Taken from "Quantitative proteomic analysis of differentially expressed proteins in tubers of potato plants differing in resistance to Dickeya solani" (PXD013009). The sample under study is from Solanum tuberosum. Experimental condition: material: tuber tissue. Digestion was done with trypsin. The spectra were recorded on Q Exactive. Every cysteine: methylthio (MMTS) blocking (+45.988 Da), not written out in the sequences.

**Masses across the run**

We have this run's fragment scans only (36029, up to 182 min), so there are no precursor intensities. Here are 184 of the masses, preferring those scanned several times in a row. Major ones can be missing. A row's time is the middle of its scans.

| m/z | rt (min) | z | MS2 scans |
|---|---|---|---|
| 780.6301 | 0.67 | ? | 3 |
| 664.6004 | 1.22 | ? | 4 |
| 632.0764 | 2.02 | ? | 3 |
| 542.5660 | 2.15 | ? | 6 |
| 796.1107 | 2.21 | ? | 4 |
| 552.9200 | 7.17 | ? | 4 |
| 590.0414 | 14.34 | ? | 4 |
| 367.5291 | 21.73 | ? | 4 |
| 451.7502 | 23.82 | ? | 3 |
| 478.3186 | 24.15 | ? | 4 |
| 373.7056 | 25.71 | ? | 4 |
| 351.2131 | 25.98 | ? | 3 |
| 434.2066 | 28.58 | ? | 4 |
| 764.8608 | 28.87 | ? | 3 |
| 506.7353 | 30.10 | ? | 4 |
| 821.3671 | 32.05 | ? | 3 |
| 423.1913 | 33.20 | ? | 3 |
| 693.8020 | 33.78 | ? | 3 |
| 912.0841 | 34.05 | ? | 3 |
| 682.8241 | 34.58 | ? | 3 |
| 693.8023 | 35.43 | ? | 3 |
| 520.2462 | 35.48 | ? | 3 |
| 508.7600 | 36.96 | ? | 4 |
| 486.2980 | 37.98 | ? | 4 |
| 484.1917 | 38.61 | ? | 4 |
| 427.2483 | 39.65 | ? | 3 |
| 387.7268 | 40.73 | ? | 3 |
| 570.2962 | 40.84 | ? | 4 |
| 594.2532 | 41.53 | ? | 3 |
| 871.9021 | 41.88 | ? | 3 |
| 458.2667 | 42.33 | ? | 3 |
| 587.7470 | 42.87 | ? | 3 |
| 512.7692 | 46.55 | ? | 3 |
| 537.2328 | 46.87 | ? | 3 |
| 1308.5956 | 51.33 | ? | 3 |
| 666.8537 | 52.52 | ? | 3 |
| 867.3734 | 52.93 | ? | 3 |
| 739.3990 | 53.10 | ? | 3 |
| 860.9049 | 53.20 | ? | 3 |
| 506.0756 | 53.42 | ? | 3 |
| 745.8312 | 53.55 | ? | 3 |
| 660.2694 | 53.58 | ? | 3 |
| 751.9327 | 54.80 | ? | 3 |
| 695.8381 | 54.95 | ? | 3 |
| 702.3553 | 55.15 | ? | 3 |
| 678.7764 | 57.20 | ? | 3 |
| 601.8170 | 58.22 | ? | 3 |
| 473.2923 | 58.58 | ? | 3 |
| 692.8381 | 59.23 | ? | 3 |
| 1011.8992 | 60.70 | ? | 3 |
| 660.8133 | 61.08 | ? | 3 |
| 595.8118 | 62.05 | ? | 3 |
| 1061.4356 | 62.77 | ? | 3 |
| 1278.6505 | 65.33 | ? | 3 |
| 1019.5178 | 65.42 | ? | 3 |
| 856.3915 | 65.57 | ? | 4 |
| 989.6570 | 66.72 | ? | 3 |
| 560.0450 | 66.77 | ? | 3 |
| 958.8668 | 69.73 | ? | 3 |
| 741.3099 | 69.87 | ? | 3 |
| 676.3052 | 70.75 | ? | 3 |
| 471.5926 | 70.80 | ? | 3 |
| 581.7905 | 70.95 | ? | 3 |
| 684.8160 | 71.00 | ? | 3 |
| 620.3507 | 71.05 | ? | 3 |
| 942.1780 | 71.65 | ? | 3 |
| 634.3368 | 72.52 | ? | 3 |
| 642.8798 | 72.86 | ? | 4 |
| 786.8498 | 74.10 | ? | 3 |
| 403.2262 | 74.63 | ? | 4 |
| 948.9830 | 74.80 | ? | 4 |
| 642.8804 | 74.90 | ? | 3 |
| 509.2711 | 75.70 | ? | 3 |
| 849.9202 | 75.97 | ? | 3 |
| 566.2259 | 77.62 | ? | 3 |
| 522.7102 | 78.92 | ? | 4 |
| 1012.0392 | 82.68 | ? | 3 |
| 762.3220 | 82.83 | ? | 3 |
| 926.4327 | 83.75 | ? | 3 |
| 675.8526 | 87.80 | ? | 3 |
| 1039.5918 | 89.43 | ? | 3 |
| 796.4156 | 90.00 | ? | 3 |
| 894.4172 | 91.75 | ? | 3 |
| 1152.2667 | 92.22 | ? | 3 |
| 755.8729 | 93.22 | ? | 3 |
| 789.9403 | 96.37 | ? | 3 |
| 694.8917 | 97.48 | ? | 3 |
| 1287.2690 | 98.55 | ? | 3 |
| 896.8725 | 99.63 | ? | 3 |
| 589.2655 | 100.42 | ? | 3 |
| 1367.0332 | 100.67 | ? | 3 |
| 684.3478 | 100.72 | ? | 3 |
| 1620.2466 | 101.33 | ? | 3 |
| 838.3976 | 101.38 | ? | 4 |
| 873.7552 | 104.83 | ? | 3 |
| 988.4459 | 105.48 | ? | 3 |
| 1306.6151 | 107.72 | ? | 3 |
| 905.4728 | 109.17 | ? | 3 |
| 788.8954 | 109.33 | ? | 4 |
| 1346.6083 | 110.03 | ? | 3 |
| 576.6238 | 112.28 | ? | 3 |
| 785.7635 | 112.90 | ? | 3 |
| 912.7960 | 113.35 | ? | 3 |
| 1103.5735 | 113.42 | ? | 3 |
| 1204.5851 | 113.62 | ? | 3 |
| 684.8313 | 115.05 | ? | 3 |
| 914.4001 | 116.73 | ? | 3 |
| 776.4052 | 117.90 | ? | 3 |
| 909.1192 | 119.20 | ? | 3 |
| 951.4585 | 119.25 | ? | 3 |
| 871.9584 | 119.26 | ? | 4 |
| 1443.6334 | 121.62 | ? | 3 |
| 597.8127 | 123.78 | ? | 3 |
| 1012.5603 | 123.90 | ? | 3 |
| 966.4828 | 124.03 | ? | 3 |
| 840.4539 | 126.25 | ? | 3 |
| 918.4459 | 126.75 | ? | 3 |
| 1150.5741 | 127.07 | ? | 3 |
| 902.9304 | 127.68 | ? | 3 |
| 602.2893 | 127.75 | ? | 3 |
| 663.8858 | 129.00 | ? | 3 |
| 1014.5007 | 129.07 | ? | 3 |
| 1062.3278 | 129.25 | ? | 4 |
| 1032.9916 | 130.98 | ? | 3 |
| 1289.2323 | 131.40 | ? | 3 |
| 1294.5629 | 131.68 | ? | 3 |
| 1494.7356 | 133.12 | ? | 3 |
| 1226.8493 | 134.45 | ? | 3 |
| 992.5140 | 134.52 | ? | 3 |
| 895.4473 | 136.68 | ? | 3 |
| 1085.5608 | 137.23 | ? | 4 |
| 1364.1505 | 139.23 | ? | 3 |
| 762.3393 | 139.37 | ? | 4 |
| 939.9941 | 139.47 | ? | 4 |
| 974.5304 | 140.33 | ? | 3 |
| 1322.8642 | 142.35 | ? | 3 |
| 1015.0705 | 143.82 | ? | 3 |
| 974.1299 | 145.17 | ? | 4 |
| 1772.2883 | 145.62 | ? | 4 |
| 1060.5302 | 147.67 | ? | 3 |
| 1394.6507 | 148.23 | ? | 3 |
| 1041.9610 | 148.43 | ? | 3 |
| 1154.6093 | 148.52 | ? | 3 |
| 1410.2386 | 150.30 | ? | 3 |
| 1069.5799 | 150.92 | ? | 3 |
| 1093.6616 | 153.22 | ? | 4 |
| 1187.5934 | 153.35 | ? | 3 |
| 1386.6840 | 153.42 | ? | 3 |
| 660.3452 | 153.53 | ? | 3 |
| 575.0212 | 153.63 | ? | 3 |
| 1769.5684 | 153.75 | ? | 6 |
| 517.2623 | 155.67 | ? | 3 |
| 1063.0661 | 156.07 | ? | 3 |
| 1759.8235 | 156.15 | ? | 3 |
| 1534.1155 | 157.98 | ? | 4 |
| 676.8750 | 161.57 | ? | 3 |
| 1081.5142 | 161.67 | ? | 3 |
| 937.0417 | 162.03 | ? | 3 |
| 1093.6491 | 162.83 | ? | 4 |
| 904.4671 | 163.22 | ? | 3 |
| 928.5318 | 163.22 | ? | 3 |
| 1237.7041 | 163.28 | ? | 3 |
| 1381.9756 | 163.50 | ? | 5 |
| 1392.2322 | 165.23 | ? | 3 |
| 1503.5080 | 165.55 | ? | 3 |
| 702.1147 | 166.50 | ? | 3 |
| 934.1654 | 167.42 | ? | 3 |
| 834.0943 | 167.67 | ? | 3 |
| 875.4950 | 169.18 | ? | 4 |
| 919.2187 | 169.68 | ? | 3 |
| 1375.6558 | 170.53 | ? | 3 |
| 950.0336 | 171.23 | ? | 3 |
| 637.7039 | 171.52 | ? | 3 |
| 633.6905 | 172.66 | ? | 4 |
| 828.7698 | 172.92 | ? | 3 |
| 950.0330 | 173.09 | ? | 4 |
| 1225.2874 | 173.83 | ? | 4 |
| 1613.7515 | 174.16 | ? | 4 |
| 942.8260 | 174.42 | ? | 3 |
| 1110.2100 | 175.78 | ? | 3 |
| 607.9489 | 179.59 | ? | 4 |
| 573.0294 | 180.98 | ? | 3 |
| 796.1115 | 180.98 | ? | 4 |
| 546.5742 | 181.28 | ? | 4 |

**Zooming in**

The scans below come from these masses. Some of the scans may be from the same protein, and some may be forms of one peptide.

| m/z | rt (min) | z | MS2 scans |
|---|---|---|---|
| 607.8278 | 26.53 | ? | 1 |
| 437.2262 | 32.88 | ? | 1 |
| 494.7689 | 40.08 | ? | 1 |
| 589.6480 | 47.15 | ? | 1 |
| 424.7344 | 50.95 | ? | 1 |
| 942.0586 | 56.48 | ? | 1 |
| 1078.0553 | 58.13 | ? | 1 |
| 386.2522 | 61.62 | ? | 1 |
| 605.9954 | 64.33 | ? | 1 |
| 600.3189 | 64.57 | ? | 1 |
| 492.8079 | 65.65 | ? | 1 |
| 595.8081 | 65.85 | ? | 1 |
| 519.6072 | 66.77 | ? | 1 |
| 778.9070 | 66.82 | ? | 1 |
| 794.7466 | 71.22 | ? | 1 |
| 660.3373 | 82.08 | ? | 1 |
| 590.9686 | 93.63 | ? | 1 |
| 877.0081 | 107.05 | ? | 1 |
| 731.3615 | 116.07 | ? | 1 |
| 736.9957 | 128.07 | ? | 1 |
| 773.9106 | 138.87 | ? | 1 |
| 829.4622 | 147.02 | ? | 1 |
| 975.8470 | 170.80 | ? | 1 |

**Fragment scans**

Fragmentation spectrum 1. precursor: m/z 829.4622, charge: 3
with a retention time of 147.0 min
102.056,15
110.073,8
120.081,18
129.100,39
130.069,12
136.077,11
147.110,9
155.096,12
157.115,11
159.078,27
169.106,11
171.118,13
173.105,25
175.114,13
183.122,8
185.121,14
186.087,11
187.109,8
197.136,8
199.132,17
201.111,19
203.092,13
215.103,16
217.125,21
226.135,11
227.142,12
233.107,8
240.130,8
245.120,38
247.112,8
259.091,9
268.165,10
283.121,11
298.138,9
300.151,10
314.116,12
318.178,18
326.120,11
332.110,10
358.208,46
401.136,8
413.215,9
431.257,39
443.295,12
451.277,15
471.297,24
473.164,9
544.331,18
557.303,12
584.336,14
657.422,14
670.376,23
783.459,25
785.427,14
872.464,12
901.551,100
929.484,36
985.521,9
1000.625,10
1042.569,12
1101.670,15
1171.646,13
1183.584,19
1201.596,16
Peak annotations:
102.056 → immonium E
120.081 → immonium F
147.110 → y(1)
240.130 → b(2)-H2O
318.178 → y(3)
332.110 → int. SDE
431.257 → y(4)
451.277 → y(8) 2+
471.297 → int. PFLI
557.303 → b(5)
657.422 → y(6)
670.376 → b(6)
783.459 → b(7)
901.551 → y(8)
985.521 → b(9)
1000.625 → y(9)
1101.670 → y(10)
1183.584 → b(11)-H2O
1201.596 → b(11)
Peptide call: KELDALLSDESLATVPFLILGNK
Confidence: confident, 99%

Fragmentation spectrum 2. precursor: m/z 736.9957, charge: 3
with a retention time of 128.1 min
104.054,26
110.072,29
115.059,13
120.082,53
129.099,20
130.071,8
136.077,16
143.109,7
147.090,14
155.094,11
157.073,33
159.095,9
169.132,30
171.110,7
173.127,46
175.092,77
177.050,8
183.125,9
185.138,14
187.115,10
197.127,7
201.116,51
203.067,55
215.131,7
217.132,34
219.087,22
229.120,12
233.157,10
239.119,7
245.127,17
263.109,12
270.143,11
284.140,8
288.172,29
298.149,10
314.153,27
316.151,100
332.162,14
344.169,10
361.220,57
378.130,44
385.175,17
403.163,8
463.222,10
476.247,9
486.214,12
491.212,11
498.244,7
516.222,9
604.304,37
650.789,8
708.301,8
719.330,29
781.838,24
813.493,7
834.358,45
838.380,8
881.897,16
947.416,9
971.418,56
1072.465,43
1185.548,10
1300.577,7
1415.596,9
Peak annotations:
104.054 → immonium M
110.072 → immonium H
120.082 → immonium F
203.067 → b(2)
229.120 → int. DI
314.153 → int. IMS-H2O
316.151 → b(3)
332.162 → int. IMS
361.220 → y(3)
378.130 → int. FDD
463.222 → int. SIFD
476.247 → y(4)
486.214 → y(8) 2+
491.212 → int. IFDD
604.304 → y(5)
650.789 → y(11) 2+
708.301 → y(12) 2+
719.330 → y(6)
781.838 → y(13) 2+
834.358 → y(7)
838.380 → y(14) 2+
881.897 → y(15) 2+
947.416 → y(16) 2+
971.418 → y(8)
1072.465 → y(9)
1185.548 → y(10)
1300.577 → y(11)
1415.596 → y(12)
Peptide call: SDIMSIFDDLTHDDQDSVR
Confidence: confident, 99%

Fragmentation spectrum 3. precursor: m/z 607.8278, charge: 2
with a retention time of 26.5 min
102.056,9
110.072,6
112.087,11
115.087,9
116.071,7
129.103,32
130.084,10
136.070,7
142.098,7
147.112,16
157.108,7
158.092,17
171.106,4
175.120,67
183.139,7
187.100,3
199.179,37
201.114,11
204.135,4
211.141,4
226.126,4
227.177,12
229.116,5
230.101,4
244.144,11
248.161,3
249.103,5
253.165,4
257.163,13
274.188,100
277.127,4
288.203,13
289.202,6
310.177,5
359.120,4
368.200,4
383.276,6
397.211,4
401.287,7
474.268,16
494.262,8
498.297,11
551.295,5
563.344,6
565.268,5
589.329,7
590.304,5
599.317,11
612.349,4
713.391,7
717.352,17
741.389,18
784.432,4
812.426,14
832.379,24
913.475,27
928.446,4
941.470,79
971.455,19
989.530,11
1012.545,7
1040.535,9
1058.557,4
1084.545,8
Peak annotations:
102.056 → immonium E
112.087 → immonium R-NH3
157.108 → y(1)-H2O
158.092 → y(1)-NH3
175.120 → y(1)
199.179 → a(2)
227.177 → b(2)
257.163 → y(2)-NH3
274.188 → y(2)
359.120 → int. DNE
383.276 → b(3)
474.268 → y(4)
498.297 → b(4)
551.295 → y(9) 2+
599.317 → precursor-NH3 2+
612.349 → b(5)
713.391 → a(6)
717.352 → y(6)
741.389 → b(6)
784.432 → a(7)
812.426 → b(7)
832.379 → y(7)
913.475 → a(8)
941.470 → b(8)
971.455 → y(8)-NH3
1012.545 → a(9)
1040.535 → b(9)
1084.545 → y(9)-NH3
Peptide call: LLRDNEAEVR
Confidence: confident, 99%

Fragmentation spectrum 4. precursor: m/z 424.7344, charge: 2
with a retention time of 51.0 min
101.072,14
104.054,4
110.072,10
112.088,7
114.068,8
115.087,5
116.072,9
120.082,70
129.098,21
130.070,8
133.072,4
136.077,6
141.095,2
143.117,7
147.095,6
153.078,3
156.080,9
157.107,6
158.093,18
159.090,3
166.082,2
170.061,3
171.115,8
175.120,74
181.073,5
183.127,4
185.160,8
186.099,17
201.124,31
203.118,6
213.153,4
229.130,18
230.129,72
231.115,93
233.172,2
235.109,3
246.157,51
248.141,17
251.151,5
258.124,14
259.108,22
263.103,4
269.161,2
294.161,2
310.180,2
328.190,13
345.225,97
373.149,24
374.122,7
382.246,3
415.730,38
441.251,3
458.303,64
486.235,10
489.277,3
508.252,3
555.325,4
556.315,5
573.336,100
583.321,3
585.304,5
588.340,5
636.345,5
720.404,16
Peak annotations:
101.072 → a(1)
112.088 → immonium R-NH3
120.082 → immonium F
143.117 → int. VA-CO
157.107 → y(1)-H2O
158.093 → y(1)-NH3
171.115 → int. VA
175.120 → y(1)
229.130 → y(2)-NH3
235.109 → int. FD-CO
246.157 → y(2)
248.141 → a(2)
258.124 → b(2)-H2O
259.108 → b(2)-NH3
263.103 → int. FD
345.225 → y(3)
373.149 → b(3)-H2O
415.730 → precursor-H2O 2+
486.235 → b(4)-H2O
555.325 → y(5)-H2O
556.315 → y(5)-NH3
573.336 → y(5)
585.304 → b(5)-H2O
720.404 → y(6)
Peptide call: QFDIVAR
Confidence: confident, 99%

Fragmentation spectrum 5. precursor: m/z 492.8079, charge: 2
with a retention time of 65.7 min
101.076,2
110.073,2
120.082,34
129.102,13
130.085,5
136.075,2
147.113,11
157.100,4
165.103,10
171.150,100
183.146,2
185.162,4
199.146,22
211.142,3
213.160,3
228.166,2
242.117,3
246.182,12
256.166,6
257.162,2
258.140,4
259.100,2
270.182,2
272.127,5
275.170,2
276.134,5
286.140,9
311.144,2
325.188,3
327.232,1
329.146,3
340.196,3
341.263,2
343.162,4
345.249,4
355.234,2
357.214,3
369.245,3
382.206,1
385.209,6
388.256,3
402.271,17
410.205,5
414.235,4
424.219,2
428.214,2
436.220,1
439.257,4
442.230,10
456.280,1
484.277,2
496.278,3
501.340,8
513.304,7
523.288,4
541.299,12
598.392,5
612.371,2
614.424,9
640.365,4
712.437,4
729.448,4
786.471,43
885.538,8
Peak annotations:
129.102 → y(1)-H2O
130.085 → y(1)-NH3
147.113 → y(1)
171.150 → a(2)
199.146 → b(2)
213.160 → int. LV
246.182 → y(2)
256.166 → b(3)
270.182 → int. LVG
272.127 → int. VGD
286.140 → int. GDL
345.249 → y(3)
355.234 → int. VGVV
385.209 → int. VGDL
402.271 → y(4)
456.280 → a(5)
484.277 → b(5)
501.340 → y(5)
612.371 → a(7)
614.424 → y(6)
640.365 → b(7)
729.448 → y(7)
786.471 → y(8)
885.538 → y(9)
Peptide call: VVGDLVGVVK
Confidence: confident, 99%

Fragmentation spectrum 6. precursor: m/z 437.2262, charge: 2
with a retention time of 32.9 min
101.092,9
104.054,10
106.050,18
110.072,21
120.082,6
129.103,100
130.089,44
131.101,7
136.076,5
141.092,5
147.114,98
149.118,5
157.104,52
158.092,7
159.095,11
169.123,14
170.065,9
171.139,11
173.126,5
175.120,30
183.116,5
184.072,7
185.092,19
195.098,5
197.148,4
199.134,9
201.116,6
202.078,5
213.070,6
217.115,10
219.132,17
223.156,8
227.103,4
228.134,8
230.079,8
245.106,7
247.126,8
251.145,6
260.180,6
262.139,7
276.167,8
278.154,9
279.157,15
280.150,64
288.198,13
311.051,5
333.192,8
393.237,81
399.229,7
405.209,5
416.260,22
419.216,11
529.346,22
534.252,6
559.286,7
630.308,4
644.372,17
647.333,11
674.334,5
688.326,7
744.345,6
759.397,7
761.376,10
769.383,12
Peak annotations:
158.092 → y(1)-NH3
175.120 → y(1)
230.079 → b(2)
288.198 → y(2)
399.229 → y(3)-NH3
416.260 → y(3)
529.346 → y(4)
644.372 → y(5)
759.397 → y(6)
Peptide call: NDDIQLR
Confidence: fairly confident, 90%

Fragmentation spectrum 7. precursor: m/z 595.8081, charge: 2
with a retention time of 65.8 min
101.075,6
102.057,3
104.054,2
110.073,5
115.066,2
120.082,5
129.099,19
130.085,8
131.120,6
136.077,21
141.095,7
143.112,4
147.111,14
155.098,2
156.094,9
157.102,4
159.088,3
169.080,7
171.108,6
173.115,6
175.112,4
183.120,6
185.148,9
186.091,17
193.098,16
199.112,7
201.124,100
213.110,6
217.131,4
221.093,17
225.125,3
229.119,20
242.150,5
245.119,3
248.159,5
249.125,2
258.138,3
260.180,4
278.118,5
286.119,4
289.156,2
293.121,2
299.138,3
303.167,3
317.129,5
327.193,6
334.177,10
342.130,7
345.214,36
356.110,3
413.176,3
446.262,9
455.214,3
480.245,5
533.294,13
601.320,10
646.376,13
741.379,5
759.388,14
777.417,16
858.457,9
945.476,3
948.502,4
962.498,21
Peak annotations:
104.054 → immonium M
130.085 → y(1)-NH3
147.111 → y(1)
201.124 → a(2)
229.119 → b(2)
248.159 → y(2)
317.129 → int. GQM
345.214 → y(3)
446.262 → y(4)
533.294 → y(5)
646.376 → y(6)
777.417 → y(7)
945.476 → y(9)-NH3
962.498 → y(9)
Peptide call: DIGQMLSTPTK
Confidence: confident, 99%

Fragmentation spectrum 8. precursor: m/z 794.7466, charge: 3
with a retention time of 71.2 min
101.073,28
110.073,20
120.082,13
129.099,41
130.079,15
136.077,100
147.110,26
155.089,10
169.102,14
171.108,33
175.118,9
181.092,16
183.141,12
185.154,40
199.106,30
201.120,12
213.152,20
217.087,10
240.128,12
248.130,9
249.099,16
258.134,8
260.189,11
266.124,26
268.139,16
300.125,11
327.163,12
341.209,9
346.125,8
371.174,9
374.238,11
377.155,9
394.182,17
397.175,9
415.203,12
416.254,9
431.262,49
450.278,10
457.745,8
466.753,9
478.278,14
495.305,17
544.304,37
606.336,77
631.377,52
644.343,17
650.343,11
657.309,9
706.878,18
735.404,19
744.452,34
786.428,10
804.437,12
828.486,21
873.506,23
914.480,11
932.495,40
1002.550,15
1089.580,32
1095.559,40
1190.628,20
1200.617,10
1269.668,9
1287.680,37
Peak annotations:
110.073 → immonium H
136.077 → immonium Y
266.124 → int. QH
346.125 → int. SEE
374.238 → y(3)
394.182 → int. QHQ
431.262 → y(4)
457.745 → b(8)-H2O 2+
466.753 → b(8) 2+
478.278 → b(4)
606.336 → b(5)
631.377 → y(6)
644.343 → y(12) 2+
657.309 → int. PTSEEL
786.428 → b(7)-H2O
804.437 → b(7)
873.506 → y(8)
914.480 → b(8)-H2O
932.495 → b(8)
1002.550 → y(9)
1089.580 → y(10)
1095.559 → b(9)
1190.628 → y(11)
1269.668 → y(12)-H2O
1287.680 → y(12)
Peptide call: LVQHQPTQYPTSEELSIGNIK
Confidence: confident, 99%

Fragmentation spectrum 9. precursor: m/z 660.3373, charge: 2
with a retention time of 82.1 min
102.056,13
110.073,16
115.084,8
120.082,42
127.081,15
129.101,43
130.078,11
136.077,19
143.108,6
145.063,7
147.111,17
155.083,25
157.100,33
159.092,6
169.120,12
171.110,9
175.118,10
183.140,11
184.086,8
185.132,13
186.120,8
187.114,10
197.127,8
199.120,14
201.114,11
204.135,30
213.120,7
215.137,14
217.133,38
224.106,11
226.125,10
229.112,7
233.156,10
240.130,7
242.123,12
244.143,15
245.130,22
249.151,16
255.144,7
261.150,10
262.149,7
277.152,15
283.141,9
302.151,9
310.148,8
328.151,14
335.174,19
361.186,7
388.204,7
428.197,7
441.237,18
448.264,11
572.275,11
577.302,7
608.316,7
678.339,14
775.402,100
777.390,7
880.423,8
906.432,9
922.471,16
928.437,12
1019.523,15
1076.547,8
Peak annotations:
102.056 → immonium E
120.082 → immonium F
129.101 → a(2)
147.111 → y(1)
157.100 → b(2)
204.135 → y(2)
283.141 → b(4)-H2O
302.151 → int. GPF
328.151 → int. PTE
335.174 → y(3)
388.204 → y(7) 2+
441.237 → int. PTEL
448.264 → y(4)
572.275 → int. PFPTE
577.302 → y(5)
775.402 → y(7)
922.471 → y(8)
1019.523 → y(9)
1076.547 → y(10)
Peptide call: VGSGPFPTELMGK
Confidence: tentative, 50%
Close rivals: VGSGPFPTEIMGK, tentative, 50%
Mass alone cannot separate the I and L versions.

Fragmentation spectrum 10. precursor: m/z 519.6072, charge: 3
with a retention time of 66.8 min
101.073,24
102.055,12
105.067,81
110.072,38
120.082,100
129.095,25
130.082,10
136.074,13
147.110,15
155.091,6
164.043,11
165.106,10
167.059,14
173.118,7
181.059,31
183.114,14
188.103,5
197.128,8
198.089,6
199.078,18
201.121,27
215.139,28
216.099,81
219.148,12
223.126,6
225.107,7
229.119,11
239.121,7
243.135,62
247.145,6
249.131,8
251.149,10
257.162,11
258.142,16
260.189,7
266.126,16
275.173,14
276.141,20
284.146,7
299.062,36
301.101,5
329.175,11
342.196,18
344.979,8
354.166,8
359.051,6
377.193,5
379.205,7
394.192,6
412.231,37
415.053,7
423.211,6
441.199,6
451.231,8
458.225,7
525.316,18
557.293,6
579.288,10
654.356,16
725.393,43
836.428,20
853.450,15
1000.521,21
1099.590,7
Peak annotations:
102.055 → immonium E
110.072 → immonium H
120.082 → immonium F
147.110 → y(1)
188.103 → a(2)
198.089 → b(2)-H2O
215.139 → int. LE-CO
216.099 → b(2)
219.148 → int. VF-CO
229.119 → int. EV
243.135 → int. LE
247.145 → int. VF
251.149 → int. IH
257.162 → y(2)-H2O
258.142 → y(2)-NH3
266.126 → int. HQ
275.173 → y(2)
412.231 → y(3)
441.199 → b(4)-NH3
451.231 → int. AEIH
458.225 → b(4)
525.316 → y(4)
557.293 → b(5)
654.356 → y(5)
725.393 → y(6)
836.428 → y(7)-NH3
853.450 → y(7)
1000.521 → y(8)
1099.590 → y(9)
Peptide call: SQLEVFQAEIHQK
Confidence: confident, 99%

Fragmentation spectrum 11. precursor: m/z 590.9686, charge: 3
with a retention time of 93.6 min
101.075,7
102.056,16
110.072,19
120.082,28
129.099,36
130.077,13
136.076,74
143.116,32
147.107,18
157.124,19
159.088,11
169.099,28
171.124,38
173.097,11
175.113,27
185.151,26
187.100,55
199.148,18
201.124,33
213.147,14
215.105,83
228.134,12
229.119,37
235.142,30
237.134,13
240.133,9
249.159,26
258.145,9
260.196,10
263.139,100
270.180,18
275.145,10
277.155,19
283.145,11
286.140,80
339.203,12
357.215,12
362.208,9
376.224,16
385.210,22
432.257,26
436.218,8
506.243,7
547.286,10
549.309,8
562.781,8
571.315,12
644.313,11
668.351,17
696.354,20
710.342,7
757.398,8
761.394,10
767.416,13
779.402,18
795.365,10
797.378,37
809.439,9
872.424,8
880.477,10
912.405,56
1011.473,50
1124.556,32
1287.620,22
Peak annotations:
102.056 → immonium E
136.076 → immonium Y
215.105 → b(2)
258.145 → a(3)
270.180 → int. AVV
286.140 → b(3)
357.215 → a(4)
362.208 → int. VVY
376.224 → int. VYL
385.210 → b(4)
432.257 → y(3)
506.243 → y(8) 2+
547.286 → y(4)
562.781 → y(9) 2+
644.313 → y(10) 2+
710.342 → y(5)
797.378 → y(6)
912.405 → y(7)
1011.473 → y(8)
1124.556 → y(9)
1287.620 → y(10)
Peptide call: VDAVVYLVDSYDKER
Confidence: confident, 99%

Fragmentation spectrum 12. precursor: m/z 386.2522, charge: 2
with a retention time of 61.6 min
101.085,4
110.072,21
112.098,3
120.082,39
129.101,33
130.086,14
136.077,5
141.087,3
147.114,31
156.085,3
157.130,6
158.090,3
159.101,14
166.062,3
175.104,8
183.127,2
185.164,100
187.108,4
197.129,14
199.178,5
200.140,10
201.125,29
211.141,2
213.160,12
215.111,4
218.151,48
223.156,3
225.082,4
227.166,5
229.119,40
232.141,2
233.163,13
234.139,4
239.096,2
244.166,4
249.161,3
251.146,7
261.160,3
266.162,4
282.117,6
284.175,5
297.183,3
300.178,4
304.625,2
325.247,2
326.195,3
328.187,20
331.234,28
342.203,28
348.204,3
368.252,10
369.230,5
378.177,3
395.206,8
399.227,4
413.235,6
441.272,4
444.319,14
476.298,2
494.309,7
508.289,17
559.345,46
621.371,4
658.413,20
Peak annotations:
130.086 → y(1)-NH3
147.114 → y(1)
185.164 → a(2)
200.140 → y(2)-H2O
201.125 → y(2)-NH3
213.160 → b(2)
218.151 → y(2)
229.119 → int. DI
328.187 → b(3)
331.234 → y(3)
342.203 → int. DIL
441.272 → b(4)
444.319 → y(4)
559.345 → y(5)
658.413 → y(6)
Peptide call: LVDILAK
Confidence: confident, 98%

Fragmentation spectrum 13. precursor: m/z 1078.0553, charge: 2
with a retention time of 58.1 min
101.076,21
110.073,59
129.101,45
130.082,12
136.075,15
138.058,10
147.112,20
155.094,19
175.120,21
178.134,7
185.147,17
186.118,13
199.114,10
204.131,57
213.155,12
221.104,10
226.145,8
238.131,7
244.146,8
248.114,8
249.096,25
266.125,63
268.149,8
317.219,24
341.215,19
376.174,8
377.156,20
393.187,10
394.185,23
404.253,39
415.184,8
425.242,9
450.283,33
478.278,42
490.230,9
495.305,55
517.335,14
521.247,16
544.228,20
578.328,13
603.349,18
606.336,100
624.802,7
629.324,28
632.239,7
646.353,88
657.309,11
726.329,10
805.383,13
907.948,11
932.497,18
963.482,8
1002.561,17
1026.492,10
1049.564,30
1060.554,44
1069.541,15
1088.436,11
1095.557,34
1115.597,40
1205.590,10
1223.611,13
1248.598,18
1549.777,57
Peak annotations:
110.073 → immonium H
129.101 → y(1)-H2O
136.075 → immonium Y
147.112 → y(1)
238.131 → int. QH-CO
266.125 → int. QH
317.219 → y(3)
341.215 → b(3)
394.185 → int. QHQ
404.253 → y(4)
415.184 → int. PTSE
450.283 → a(4)
478.278 → b(4)
490.230 → int. PTQY
517.335 → y(5)
544.228 → int. PTSEE
606.336 → b(5)
657.309 → int. PTSEEL
907.948 → y(16) 2+
932.497 → b(8)
1060.554 → y(10)
1069.541 → precursor-NH3 2+
1095.557 → b(9)
1223.611 → y(11)
1549.777 → y(14)
Peptide call: LVQHQPTQYPTSEELSIGK
Confidence: confident, 99%

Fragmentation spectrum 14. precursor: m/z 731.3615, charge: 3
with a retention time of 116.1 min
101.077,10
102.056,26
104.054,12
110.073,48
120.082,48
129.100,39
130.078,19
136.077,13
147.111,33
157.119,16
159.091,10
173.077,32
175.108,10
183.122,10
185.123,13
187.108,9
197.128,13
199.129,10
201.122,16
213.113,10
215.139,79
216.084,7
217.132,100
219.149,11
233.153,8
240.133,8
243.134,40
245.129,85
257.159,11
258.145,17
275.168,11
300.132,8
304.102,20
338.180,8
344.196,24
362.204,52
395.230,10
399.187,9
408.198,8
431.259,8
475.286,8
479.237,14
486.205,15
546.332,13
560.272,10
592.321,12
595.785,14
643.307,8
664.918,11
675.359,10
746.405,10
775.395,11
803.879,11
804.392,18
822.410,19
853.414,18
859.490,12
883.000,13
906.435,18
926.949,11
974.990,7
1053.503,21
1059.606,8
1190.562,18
Peak annotations:
102.056 → immonium E
104.054 → immonium M
110.073 → immonium H
120.082 → immonium F
147.111 → y(1)
201.122 → int. VT
215.139 → a(2)
217.132 → int. PF-CO
243.134 → b(2)
245.129 → int. PF
257.159 → y(2)-H2O
258.145 → y(2)-NH3
338.180 → int. TVH
344.196 → y(3)-H2O
362.204 → y(3)
475.286 → y(4)
560.272 → int. PFVTD
595.785 → y(10) 2+
775.395 → y(7)
803.879 → y(14) 2+
853.414 → y(15) 2+
906.435 → y(8)
926.949 → y(16) 2+
1053.503 → y(9)
1190.562 → y(10)
Peptide call: LEPFVTDTVHFMNDAISQK
Confidence: confident, 99%

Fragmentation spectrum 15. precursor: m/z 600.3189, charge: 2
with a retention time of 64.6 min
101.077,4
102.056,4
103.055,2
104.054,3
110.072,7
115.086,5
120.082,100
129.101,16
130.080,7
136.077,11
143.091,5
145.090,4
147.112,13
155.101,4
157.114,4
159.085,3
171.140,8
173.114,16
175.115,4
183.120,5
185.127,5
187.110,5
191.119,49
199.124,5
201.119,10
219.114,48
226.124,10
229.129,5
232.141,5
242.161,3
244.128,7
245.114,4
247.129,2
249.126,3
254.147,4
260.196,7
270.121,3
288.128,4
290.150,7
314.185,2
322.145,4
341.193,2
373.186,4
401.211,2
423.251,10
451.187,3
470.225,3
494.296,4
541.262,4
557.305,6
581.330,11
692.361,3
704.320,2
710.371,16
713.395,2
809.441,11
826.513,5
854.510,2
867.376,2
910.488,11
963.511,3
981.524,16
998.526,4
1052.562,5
Peak annotations:
102.056 → immonium E
120.082 → immonium F
129.101 → y(1)-H2O
136.077 → immonium Y
147.112 → y(1)
191.119 → a(2)
219.114 → b(2)
244.128 → int. AAT
260.196 → y(2)
290.150 → b(3)
373.186 → b(4)-H2O
494.296 → y(4)
581.330 → y(5)
692.361 → y(6)-H2O
710.371 → y(6)
809.441 → y(7)
910.488 → y(8)
963.511 → y(9)-H2O
981.524 → y(9)
1052.562 → y(10)
Peptide call: FAATVESAYLK
Confidence: confident, 99%

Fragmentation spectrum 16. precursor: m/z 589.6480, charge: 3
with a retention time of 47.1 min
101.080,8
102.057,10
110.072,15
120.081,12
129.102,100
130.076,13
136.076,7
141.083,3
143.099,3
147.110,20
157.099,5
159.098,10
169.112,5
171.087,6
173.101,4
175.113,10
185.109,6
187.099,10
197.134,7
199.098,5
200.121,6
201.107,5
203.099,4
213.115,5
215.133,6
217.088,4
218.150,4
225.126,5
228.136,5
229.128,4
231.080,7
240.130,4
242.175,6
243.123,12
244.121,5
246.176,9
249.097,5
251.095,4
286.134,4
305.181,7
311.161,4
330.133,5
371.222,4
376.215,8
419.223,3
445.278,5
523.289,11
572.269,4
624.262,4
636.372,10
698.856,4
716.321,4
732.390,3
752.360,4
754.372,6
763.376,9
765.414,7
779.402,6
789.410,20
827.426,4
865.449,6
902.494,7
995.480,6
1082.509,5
Peak annotations:
110.072 → immonium H
129.102 → y(1)-H2O
147.110 → y(1)
246.176 → y(2)
371.222 → b(3)
445.278 → y(4)
698.856 → y(13) 2+
732.390 → y(7)
754.372 → y(14)-H2O 2+
763.376 → y(14) 2+
789.410 → y(8)
827.426 → y(15) 2+
865.449 → b(7)
902.494 → y(9)
Peptide call: IKELEDHLGSAEAQVK
Confidence: confident, 99%
Probably co-isolated: KAGGEESGSTTELFASAK, 3+, precursor 590.62. Ions: y(2) 218.150, y(3) 305.181, y(5) 523.289, b(6) 572.269, y(6) 636.372, b(8) 716.321, y(7) 765.414

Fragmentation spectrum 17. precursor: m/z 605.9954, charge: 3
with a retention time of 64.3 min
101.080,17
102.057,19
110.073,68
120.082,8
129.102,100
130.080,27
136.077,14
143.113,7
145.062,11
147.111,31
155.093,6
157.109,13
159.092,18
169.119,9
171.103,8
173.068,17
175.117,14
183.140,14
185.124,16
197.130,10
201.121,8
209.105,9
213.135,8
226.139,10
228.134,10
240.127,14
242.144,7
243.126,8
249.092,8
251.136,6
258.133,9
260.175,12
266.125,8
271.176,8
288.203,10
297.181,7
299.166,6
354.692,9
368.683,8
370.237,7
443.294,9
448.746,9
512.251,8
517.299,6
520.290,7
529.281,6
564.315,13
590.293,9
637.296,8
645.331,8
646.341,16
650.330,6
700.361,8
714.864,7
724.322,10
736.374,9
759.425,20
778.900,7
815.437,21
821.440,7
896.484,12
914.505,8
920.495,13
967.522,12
Peak annotations:
110.073 → immonium H
129.102 → y(1)-H2O
147.111 → y(1)
448.746 → y(7) 2+
517.299 → y(4)
529.281 → b(9) 2+
646.341 → y(5)
714.864 → b(12) 2+
736.374 → b(6)
759.425 → y(6)
778.900 → b(13) 2+
896.484 → y(7)
920.495 → b(8)
967.522 → y(8)
Peptide call: KEHQNVIAHLEEQLK
Confidence: confident, 99%

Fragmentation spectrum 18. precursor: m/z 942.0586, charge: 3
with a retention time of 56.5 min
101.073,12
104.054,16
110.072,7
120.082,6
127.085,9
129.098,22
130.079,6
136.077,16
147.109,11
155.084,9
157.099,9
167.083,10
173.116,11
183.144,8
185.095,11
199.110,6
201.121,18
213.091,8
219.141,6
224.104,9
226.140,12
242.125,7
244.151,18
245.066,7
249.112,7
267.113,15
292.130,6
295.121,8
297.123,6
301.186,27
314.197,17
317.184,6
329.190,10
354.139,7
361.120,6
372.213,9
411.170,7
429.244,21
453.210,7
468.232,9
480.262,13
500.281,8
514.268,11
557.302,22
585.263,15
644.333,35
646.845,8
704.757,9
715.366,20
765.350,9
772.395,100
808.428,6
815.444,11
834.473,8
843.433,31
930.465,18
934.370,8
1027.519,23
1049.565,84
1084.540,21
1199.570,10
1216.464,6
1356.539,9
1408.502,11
Peak annotations:
104.054 → immonium M
136.077 → immonium Y
267.113 → a(2)
292.130 → int. YQ
301.186 → y(3)
361.120 → int. GGMD
429.244 → y(5)
500.281 → y(6)
514.268 → y(13) 2+
557.302 → y(7)
644.333 → y(8)
715.366 → y(9)
772.395 → y(10)
843.433 → y(11)
930.465 → y(12)
934.370 → b(10)
1027.519 → y(13)
1084.540 → y(14)
1199.570 → y(15)
Peptide call: MYQGGAGGPDMAGGMDEDGPSAGASGAGAGPK
Confidence: fairly confident, 90%

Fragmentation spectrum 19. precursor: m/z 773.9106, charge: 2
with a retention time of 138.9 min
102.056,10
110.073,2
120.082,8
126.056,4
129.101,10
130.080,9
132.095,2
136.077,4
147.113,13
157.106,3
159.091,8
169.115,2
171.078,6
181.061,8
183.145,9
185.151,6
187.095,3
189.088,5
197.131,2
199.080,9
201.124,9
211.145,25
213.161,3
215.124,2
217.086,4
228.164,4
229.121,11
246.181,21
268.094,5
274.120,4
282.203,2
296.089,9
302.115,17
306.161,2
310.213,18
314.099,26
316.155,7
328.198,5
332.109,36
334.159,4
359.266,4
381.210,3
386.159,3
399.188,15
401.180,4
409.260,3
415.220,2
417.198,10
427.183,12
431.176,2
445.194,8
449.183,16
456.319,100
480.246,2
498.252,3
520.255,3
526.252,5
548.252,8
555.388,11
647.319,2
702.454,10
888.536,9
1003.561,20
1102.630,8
Peak annotations:
102.056 → a(1)
120.082 → immonium F
129.101 → y(1)-H2O
147.113 → y(1)
159.091 → immonium W
189.088 → a(2)
201.124 → int. DL-CO
211.145 → int. PL
213.161 → int. LV
229.121 → int. DL
246.181 → y(2)
274.120 → int. DW-CO
302.115 → int. DW
310.213 → int. VPL
314.099 → b(3)-H2O
332.109 → b(3)
359.266 → y(3)
401.180 → int. VDW
415.220 → int. SDLV
417.198 → a(4)
427.183 → b(4)-H2O
445.194 → b(4)
449.183 → int. DWF
456.319 → y(4)
526.252 → b(5)-H2O
548.252 → int. VDWF
555.388 → y(5)
702.454 → y(6)
888.536 → y(7)
1003.561 → y(8)
1102.630 → y(9)
Peptide call: ESDLVDWFVPLVK
Confidence: confident, 99%

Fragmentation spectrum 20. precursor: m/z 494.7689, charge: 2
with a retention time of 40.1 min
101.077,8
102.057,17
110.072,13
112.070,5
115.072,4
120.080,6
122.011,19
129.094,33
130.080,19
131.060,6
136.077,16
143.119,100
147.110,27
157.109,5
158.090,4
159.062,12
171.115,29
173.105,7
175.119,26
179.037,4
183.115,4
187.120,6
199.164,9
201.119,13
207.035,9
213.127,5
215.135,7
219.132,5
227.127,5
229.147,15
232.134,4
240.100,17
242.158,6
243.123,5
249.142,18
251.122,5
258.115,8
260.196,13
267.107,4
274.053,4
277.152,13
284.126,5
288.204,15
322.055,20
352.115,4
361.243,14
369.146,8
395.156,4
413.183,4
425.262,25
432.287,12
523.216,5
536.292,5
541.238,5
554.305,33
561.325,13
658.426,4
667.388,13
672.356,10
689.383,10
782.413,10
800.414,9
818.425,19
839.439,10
Peak annotations:
143.119 → a(2)
171.115 → b(2)
260.196 → y(2)
361.243 → y(3)
432.287 → y(4)
561.325 → y(5)
672.356 → y(6)-NH3
689.383 → y(6)
800.414 → y(7)-H2O
818.425 → y(7)
Peptide call: GLEQEATLK
Confidence: confident, 99%

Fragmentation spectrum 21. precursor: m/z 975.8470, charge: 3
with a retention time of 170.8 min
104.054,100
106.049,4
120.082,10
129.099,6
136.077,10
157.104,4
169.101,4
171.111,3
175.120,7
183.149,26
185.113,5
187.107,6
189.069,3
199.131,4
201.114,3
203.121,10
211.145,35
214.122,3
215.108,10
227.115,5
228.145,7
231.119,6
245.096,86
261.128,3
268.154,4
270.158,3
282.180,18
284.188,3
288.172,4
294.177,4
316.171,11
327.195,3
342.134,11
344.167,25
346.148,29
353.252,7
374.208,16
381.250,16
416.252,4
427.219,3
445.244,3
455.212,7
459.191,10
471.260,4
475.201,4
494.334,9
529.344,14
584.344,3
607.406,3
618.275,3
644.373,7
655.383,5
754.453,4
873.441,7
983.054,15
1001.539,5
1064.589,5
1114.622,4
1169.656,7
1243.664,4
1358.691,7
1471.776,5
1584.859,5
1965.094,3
Against scan 6, this peptide measures about 2052.08 Da heavier. Shared peaks include that scan's y(1), y(4) and y(5).
Peak annotations:
104.054 → immonium M
136.077 → immonium Y
171.111 → int. AV
175.120 → y(1)
183.149 → int. PL-CO
211.145 → int. PL
245.096 → b(2)
282.180 → int. PIA
316.171 → a(3)
344.167 → b(3)
374.208 → int. PLY
381.250 → int. PIAV
445.244 → int. YPIA
455.212 → int. DEPL
459.191 → b(4)
471.260 → int. PLYP
494.334 → int. PIAVL
529.344 → y(4)
584.344 → int. PLYPI
644.373 → y(5)
655.383 → int. PLYPIA
873.441 → y(7)
983.054 → y(17) 2+
1001.539 → y(8)
1064.589 → y(18) 2+
1114.622 → y(9)
1169.656 → y(20) 2+
1243.664 → y(10)
1358.691 → y(11)
1471.776 → y(12)
1584.859 → y(13)
1965.094 → y(17)
Peptide call: [Acetyl]-AMVDEPLYPIAVLIDELKNDDIQLR
Confidence: confident, 99%

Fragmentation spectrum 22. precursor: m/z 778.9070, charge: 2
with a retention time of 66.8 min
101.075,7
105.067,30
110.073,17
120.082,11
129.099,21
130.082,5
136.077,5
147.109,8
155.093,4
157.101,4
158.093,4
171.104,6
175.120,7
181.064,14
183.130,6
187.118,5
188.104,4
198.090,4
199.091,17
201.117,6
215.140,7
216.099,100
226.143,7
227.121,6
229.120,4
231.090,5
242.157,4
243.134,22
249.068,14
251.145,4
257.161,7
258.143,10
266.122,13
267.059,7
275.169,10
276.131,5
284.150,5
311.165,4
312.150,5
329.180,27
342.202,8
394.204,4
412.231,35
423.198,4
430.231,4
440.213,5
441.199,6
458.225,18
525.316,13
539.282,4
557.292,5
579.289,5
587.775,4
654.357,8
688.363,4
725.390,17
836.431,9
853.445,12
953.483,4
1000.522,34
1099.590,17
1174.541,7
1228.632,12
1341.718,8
The same neutral mass as scan 10, at another charge and at about the same time. The peaks in common include that scan's y(2), y(3), y(4), y(5), y(6), y(7), y(8) and y(9).
Peak annotations:
110.073 → immonium H
120.082 → immonium F
188.104 → a(2)
198.090 → b(2)-H2O
215.140 → int. LE-CO
216.099 → b(2)
229.120 → int. EV
243.134 → int. LE
257.161 → y(2)-H2O
258.143 → y(2)-NH3
275.169 → y(2)
329.180 → b(3)
342.202 → int. LEV
412.231 → y(3)
430.231 → a(4)
440.213 → b(4)-H2O
441.199 → b(4)-NH3
458.225 → b(4)
525.316 → y(4)
539.282 → b(5)-H2O
557.292 → b(5)
654.357 → y(5)
725.390 → y(6)
836.431 → y(7)-NH3
853.445 → y(7)
1000.522 → y(8)
1099.590 → y(9)
1228.632 → y(10)
1341.718 → y(11)
Peptide call: SQLEVFQAEIHQK
Confidence: confident, 99%

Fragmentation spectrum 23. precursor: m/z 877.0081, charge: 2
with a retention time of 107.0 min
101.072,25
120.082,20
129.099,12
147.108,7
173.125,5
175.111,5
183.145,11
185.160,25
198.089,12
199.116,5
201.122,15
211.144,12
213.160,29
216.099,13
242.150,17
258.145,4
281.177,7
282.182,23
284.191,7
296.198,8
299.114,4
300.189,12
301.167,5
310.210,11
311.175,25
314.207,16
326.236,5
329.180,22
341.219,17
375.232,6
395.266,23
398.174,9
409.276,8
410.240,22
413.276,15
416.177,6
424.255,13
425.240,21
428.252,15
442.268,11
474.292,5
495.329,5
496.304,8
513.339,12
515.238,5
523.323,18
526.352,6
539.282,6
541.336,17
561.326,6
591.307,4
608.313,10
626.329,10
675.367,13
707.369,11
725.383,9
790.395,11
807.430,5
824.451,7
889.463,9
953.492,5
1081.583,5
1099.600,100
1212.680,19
Peak annotations:
101.072 → immonium Q
213.160 → b(2)
258.145 → y(2)-H2O
296.198 → int. SLI-H2O
314.207 → int. SLI
329.180 → int. LQS
341.219 → b(3)
410.240 → b(4)-H2O
416.177 → int. VDNS
425.240 → int. PIVD
428.252 → b(4)
442.268 → int. LQSL
474.292 → y(4)
513.339 → a(5)
523.323 → b(5)-H2O
539.282 → int. PIVDN
541.336 → b(5)
561.326 → y(5)
675.367 → y(6)
790.395 → y(7)
889.463 → y(8)
1081.583 → y(10)-H2O
1099.600 → y(10)
1212.680 → y(11)
Peptide call: VLQSLIPIVDNSVVEK
Confidence: confident, 99%

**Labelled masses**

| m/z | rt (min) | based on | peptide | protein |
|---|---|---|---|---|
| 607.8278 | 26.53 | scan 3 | LLRDNEAEVR | Phosphatase PP2A regulatory subunit A/Splicing factor 3B subunit 1-like HEAT repeat domain-containing protein (A0ABQ7UPE3) |
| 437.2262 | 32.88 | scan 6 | NDDIQLR | Phosphatase PP2A regulatory subunit A/Splicing factor 3B subunit 1-like HEAT repeat domain-containing protein (A0ABQ7UPE3) |
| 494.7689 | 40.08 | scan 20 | GLEQEATLK | WIT1/2 N-terminal helical bundle domain-containing protein (A0ABQ7UEK9) |
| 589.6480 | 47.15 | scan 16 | IKELEDHLGSAEAQVK | WIT1/2 N-terminal helical bundle domain-containing protein (A0ABQ7UEK9) |
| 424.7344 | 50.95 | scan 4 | QFDIVAR | PURA |
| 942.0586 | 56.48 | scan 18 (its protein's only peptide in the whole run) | MYQGGAGGPDMAGGMDEDGPSAGASGAGAGPK | Heat shock cognate 70 kDa protein (A0ABQ7UZC8) (rests on one peptide) |
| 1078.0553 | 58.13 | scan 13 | LVQHQPTQYPTSEELSIGK | Uncharacterized protein (A0ABQ7WQS2) |
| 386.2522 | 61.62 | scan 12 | LVDILAK | PURA |
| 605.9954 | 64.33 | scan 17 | KEHQNVIAHLEEQLK | WIT1/2 N-terminal helical bundle domain-containing protein (A0ABQ7UEK9) |
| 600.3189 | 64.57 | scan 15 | FAATVESAYLK | Phosphatase PP2A regulatory subunit A/Splicing factor 3B subunit 1-like HEAT repeat domain-containing protein (A0ABQ7UPE3) |
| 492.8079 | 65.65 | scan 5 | VVGDLVGVVK | PURA |
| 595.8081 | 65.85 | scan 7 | DIGQMLSTPTK | WIT1/2 N-terminal helical bundle domain-containing protein (A0ABQ7UEK9) |
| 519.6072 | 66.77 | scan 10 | SQLEVFQAEIHQK | WIT1/2 N-terminal helical bundle domain-containing protein (A0ABQ7UEK9) |
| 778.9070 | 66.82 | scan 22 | SQLEVFQAEIHQK | WIT1/2 N-terminal helical bundle domain-containing protein (A0ABQ7UEK9) |
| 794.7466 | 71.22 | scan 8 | LVQHQPTQYPTSEELSIGNIK | a variant or close relative of Uncharacterized protein (A0ABQ7WQS2) |
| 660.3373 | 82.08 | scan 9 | VGSGPFPTELMGK (I or L uncertain) | PURA |
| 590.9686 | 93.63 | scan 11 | VDAVVYLVDSYDKER | Uncharacterized protein (A0ABQ7WQS2) |
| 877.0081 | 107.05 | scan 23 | VLQSLIPIVDNSVVEK | Phosphatase PP2A regulatory subunit A/Splicing factor 3B subunit 1-like HEAT repeat domain-containing protein (A0ABQ7UPE3) |
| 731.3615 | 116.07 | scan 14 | LEPFVTDTVHFMNDAISQK | PURA |
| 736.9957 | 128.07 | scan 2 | SDIMSIFDDLTHDDQDSVR | Phosphatase PP2A regulatory subunit A/Splicing factor 3B subunit 1-like HEAT repeat domain-containing protein (A0ABQ7UPE3) |
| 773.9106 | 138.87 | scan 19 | ESDLVDWFVPLVK | Phosphatase PP2A regulatory subunit A/Splicing factor 3B subunit 1-like HEAT repeat domain-containing protein (A0ABQ7UPE3) |
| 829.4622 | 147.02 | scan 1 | KELDALLSDESLATVPFLILGNK | Uncharacterized protein (A0ABQ7WQS2) |
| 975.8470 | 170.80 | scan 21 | [Acetyl]-AMVDEPLYPIAVLIDELKNDDIQLR | Phosphatase PP2A regulatory subunit A/Splicing factor 3B subunit 1-like HEAT repeat domain-containing protein (A0ABQ7UPE3) |

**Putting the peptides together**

- Scans 1, 8, 11 and 13: 4 peptides of Uncharacterized protein (KY290_002679, A0ABQ7WQS2) or of its close relatives.
- Scans 2, 3, 6, 15, 19, 21 and 23: 7 peptides of Phosphatase PP2A regulatory subunit A/Splicing factor 3B subunit 1-like HEAT repeat domain-containing protein (KY290_023980, A0ABQ7UPE3). These scans cover residues 2-26, 119-131, 190-219, 288-297 and 537-552 of its 599 residues.
- Scans 4, 5, 9, 12 and 14: 5 peptides of Adenylosuccinate synthetase, chloroplastic (PURA, A0ABQ7WG94). These scans cover residues 1097-1110, 1275-1293, 1336-1345 and 1351-1363 of its 1503 residues.
- Scans 7, 10, 16, 17, 20 and 22: 5 peptides of WIT1/2 N-terminal helical bundle domain-containing protein (KY290_032747, A0ABQ7UEK9). These scans cover residues 1322-1336, 1347-1359, 1366-1381, 1391-1399 and 1448-1458 of its 1511 residues.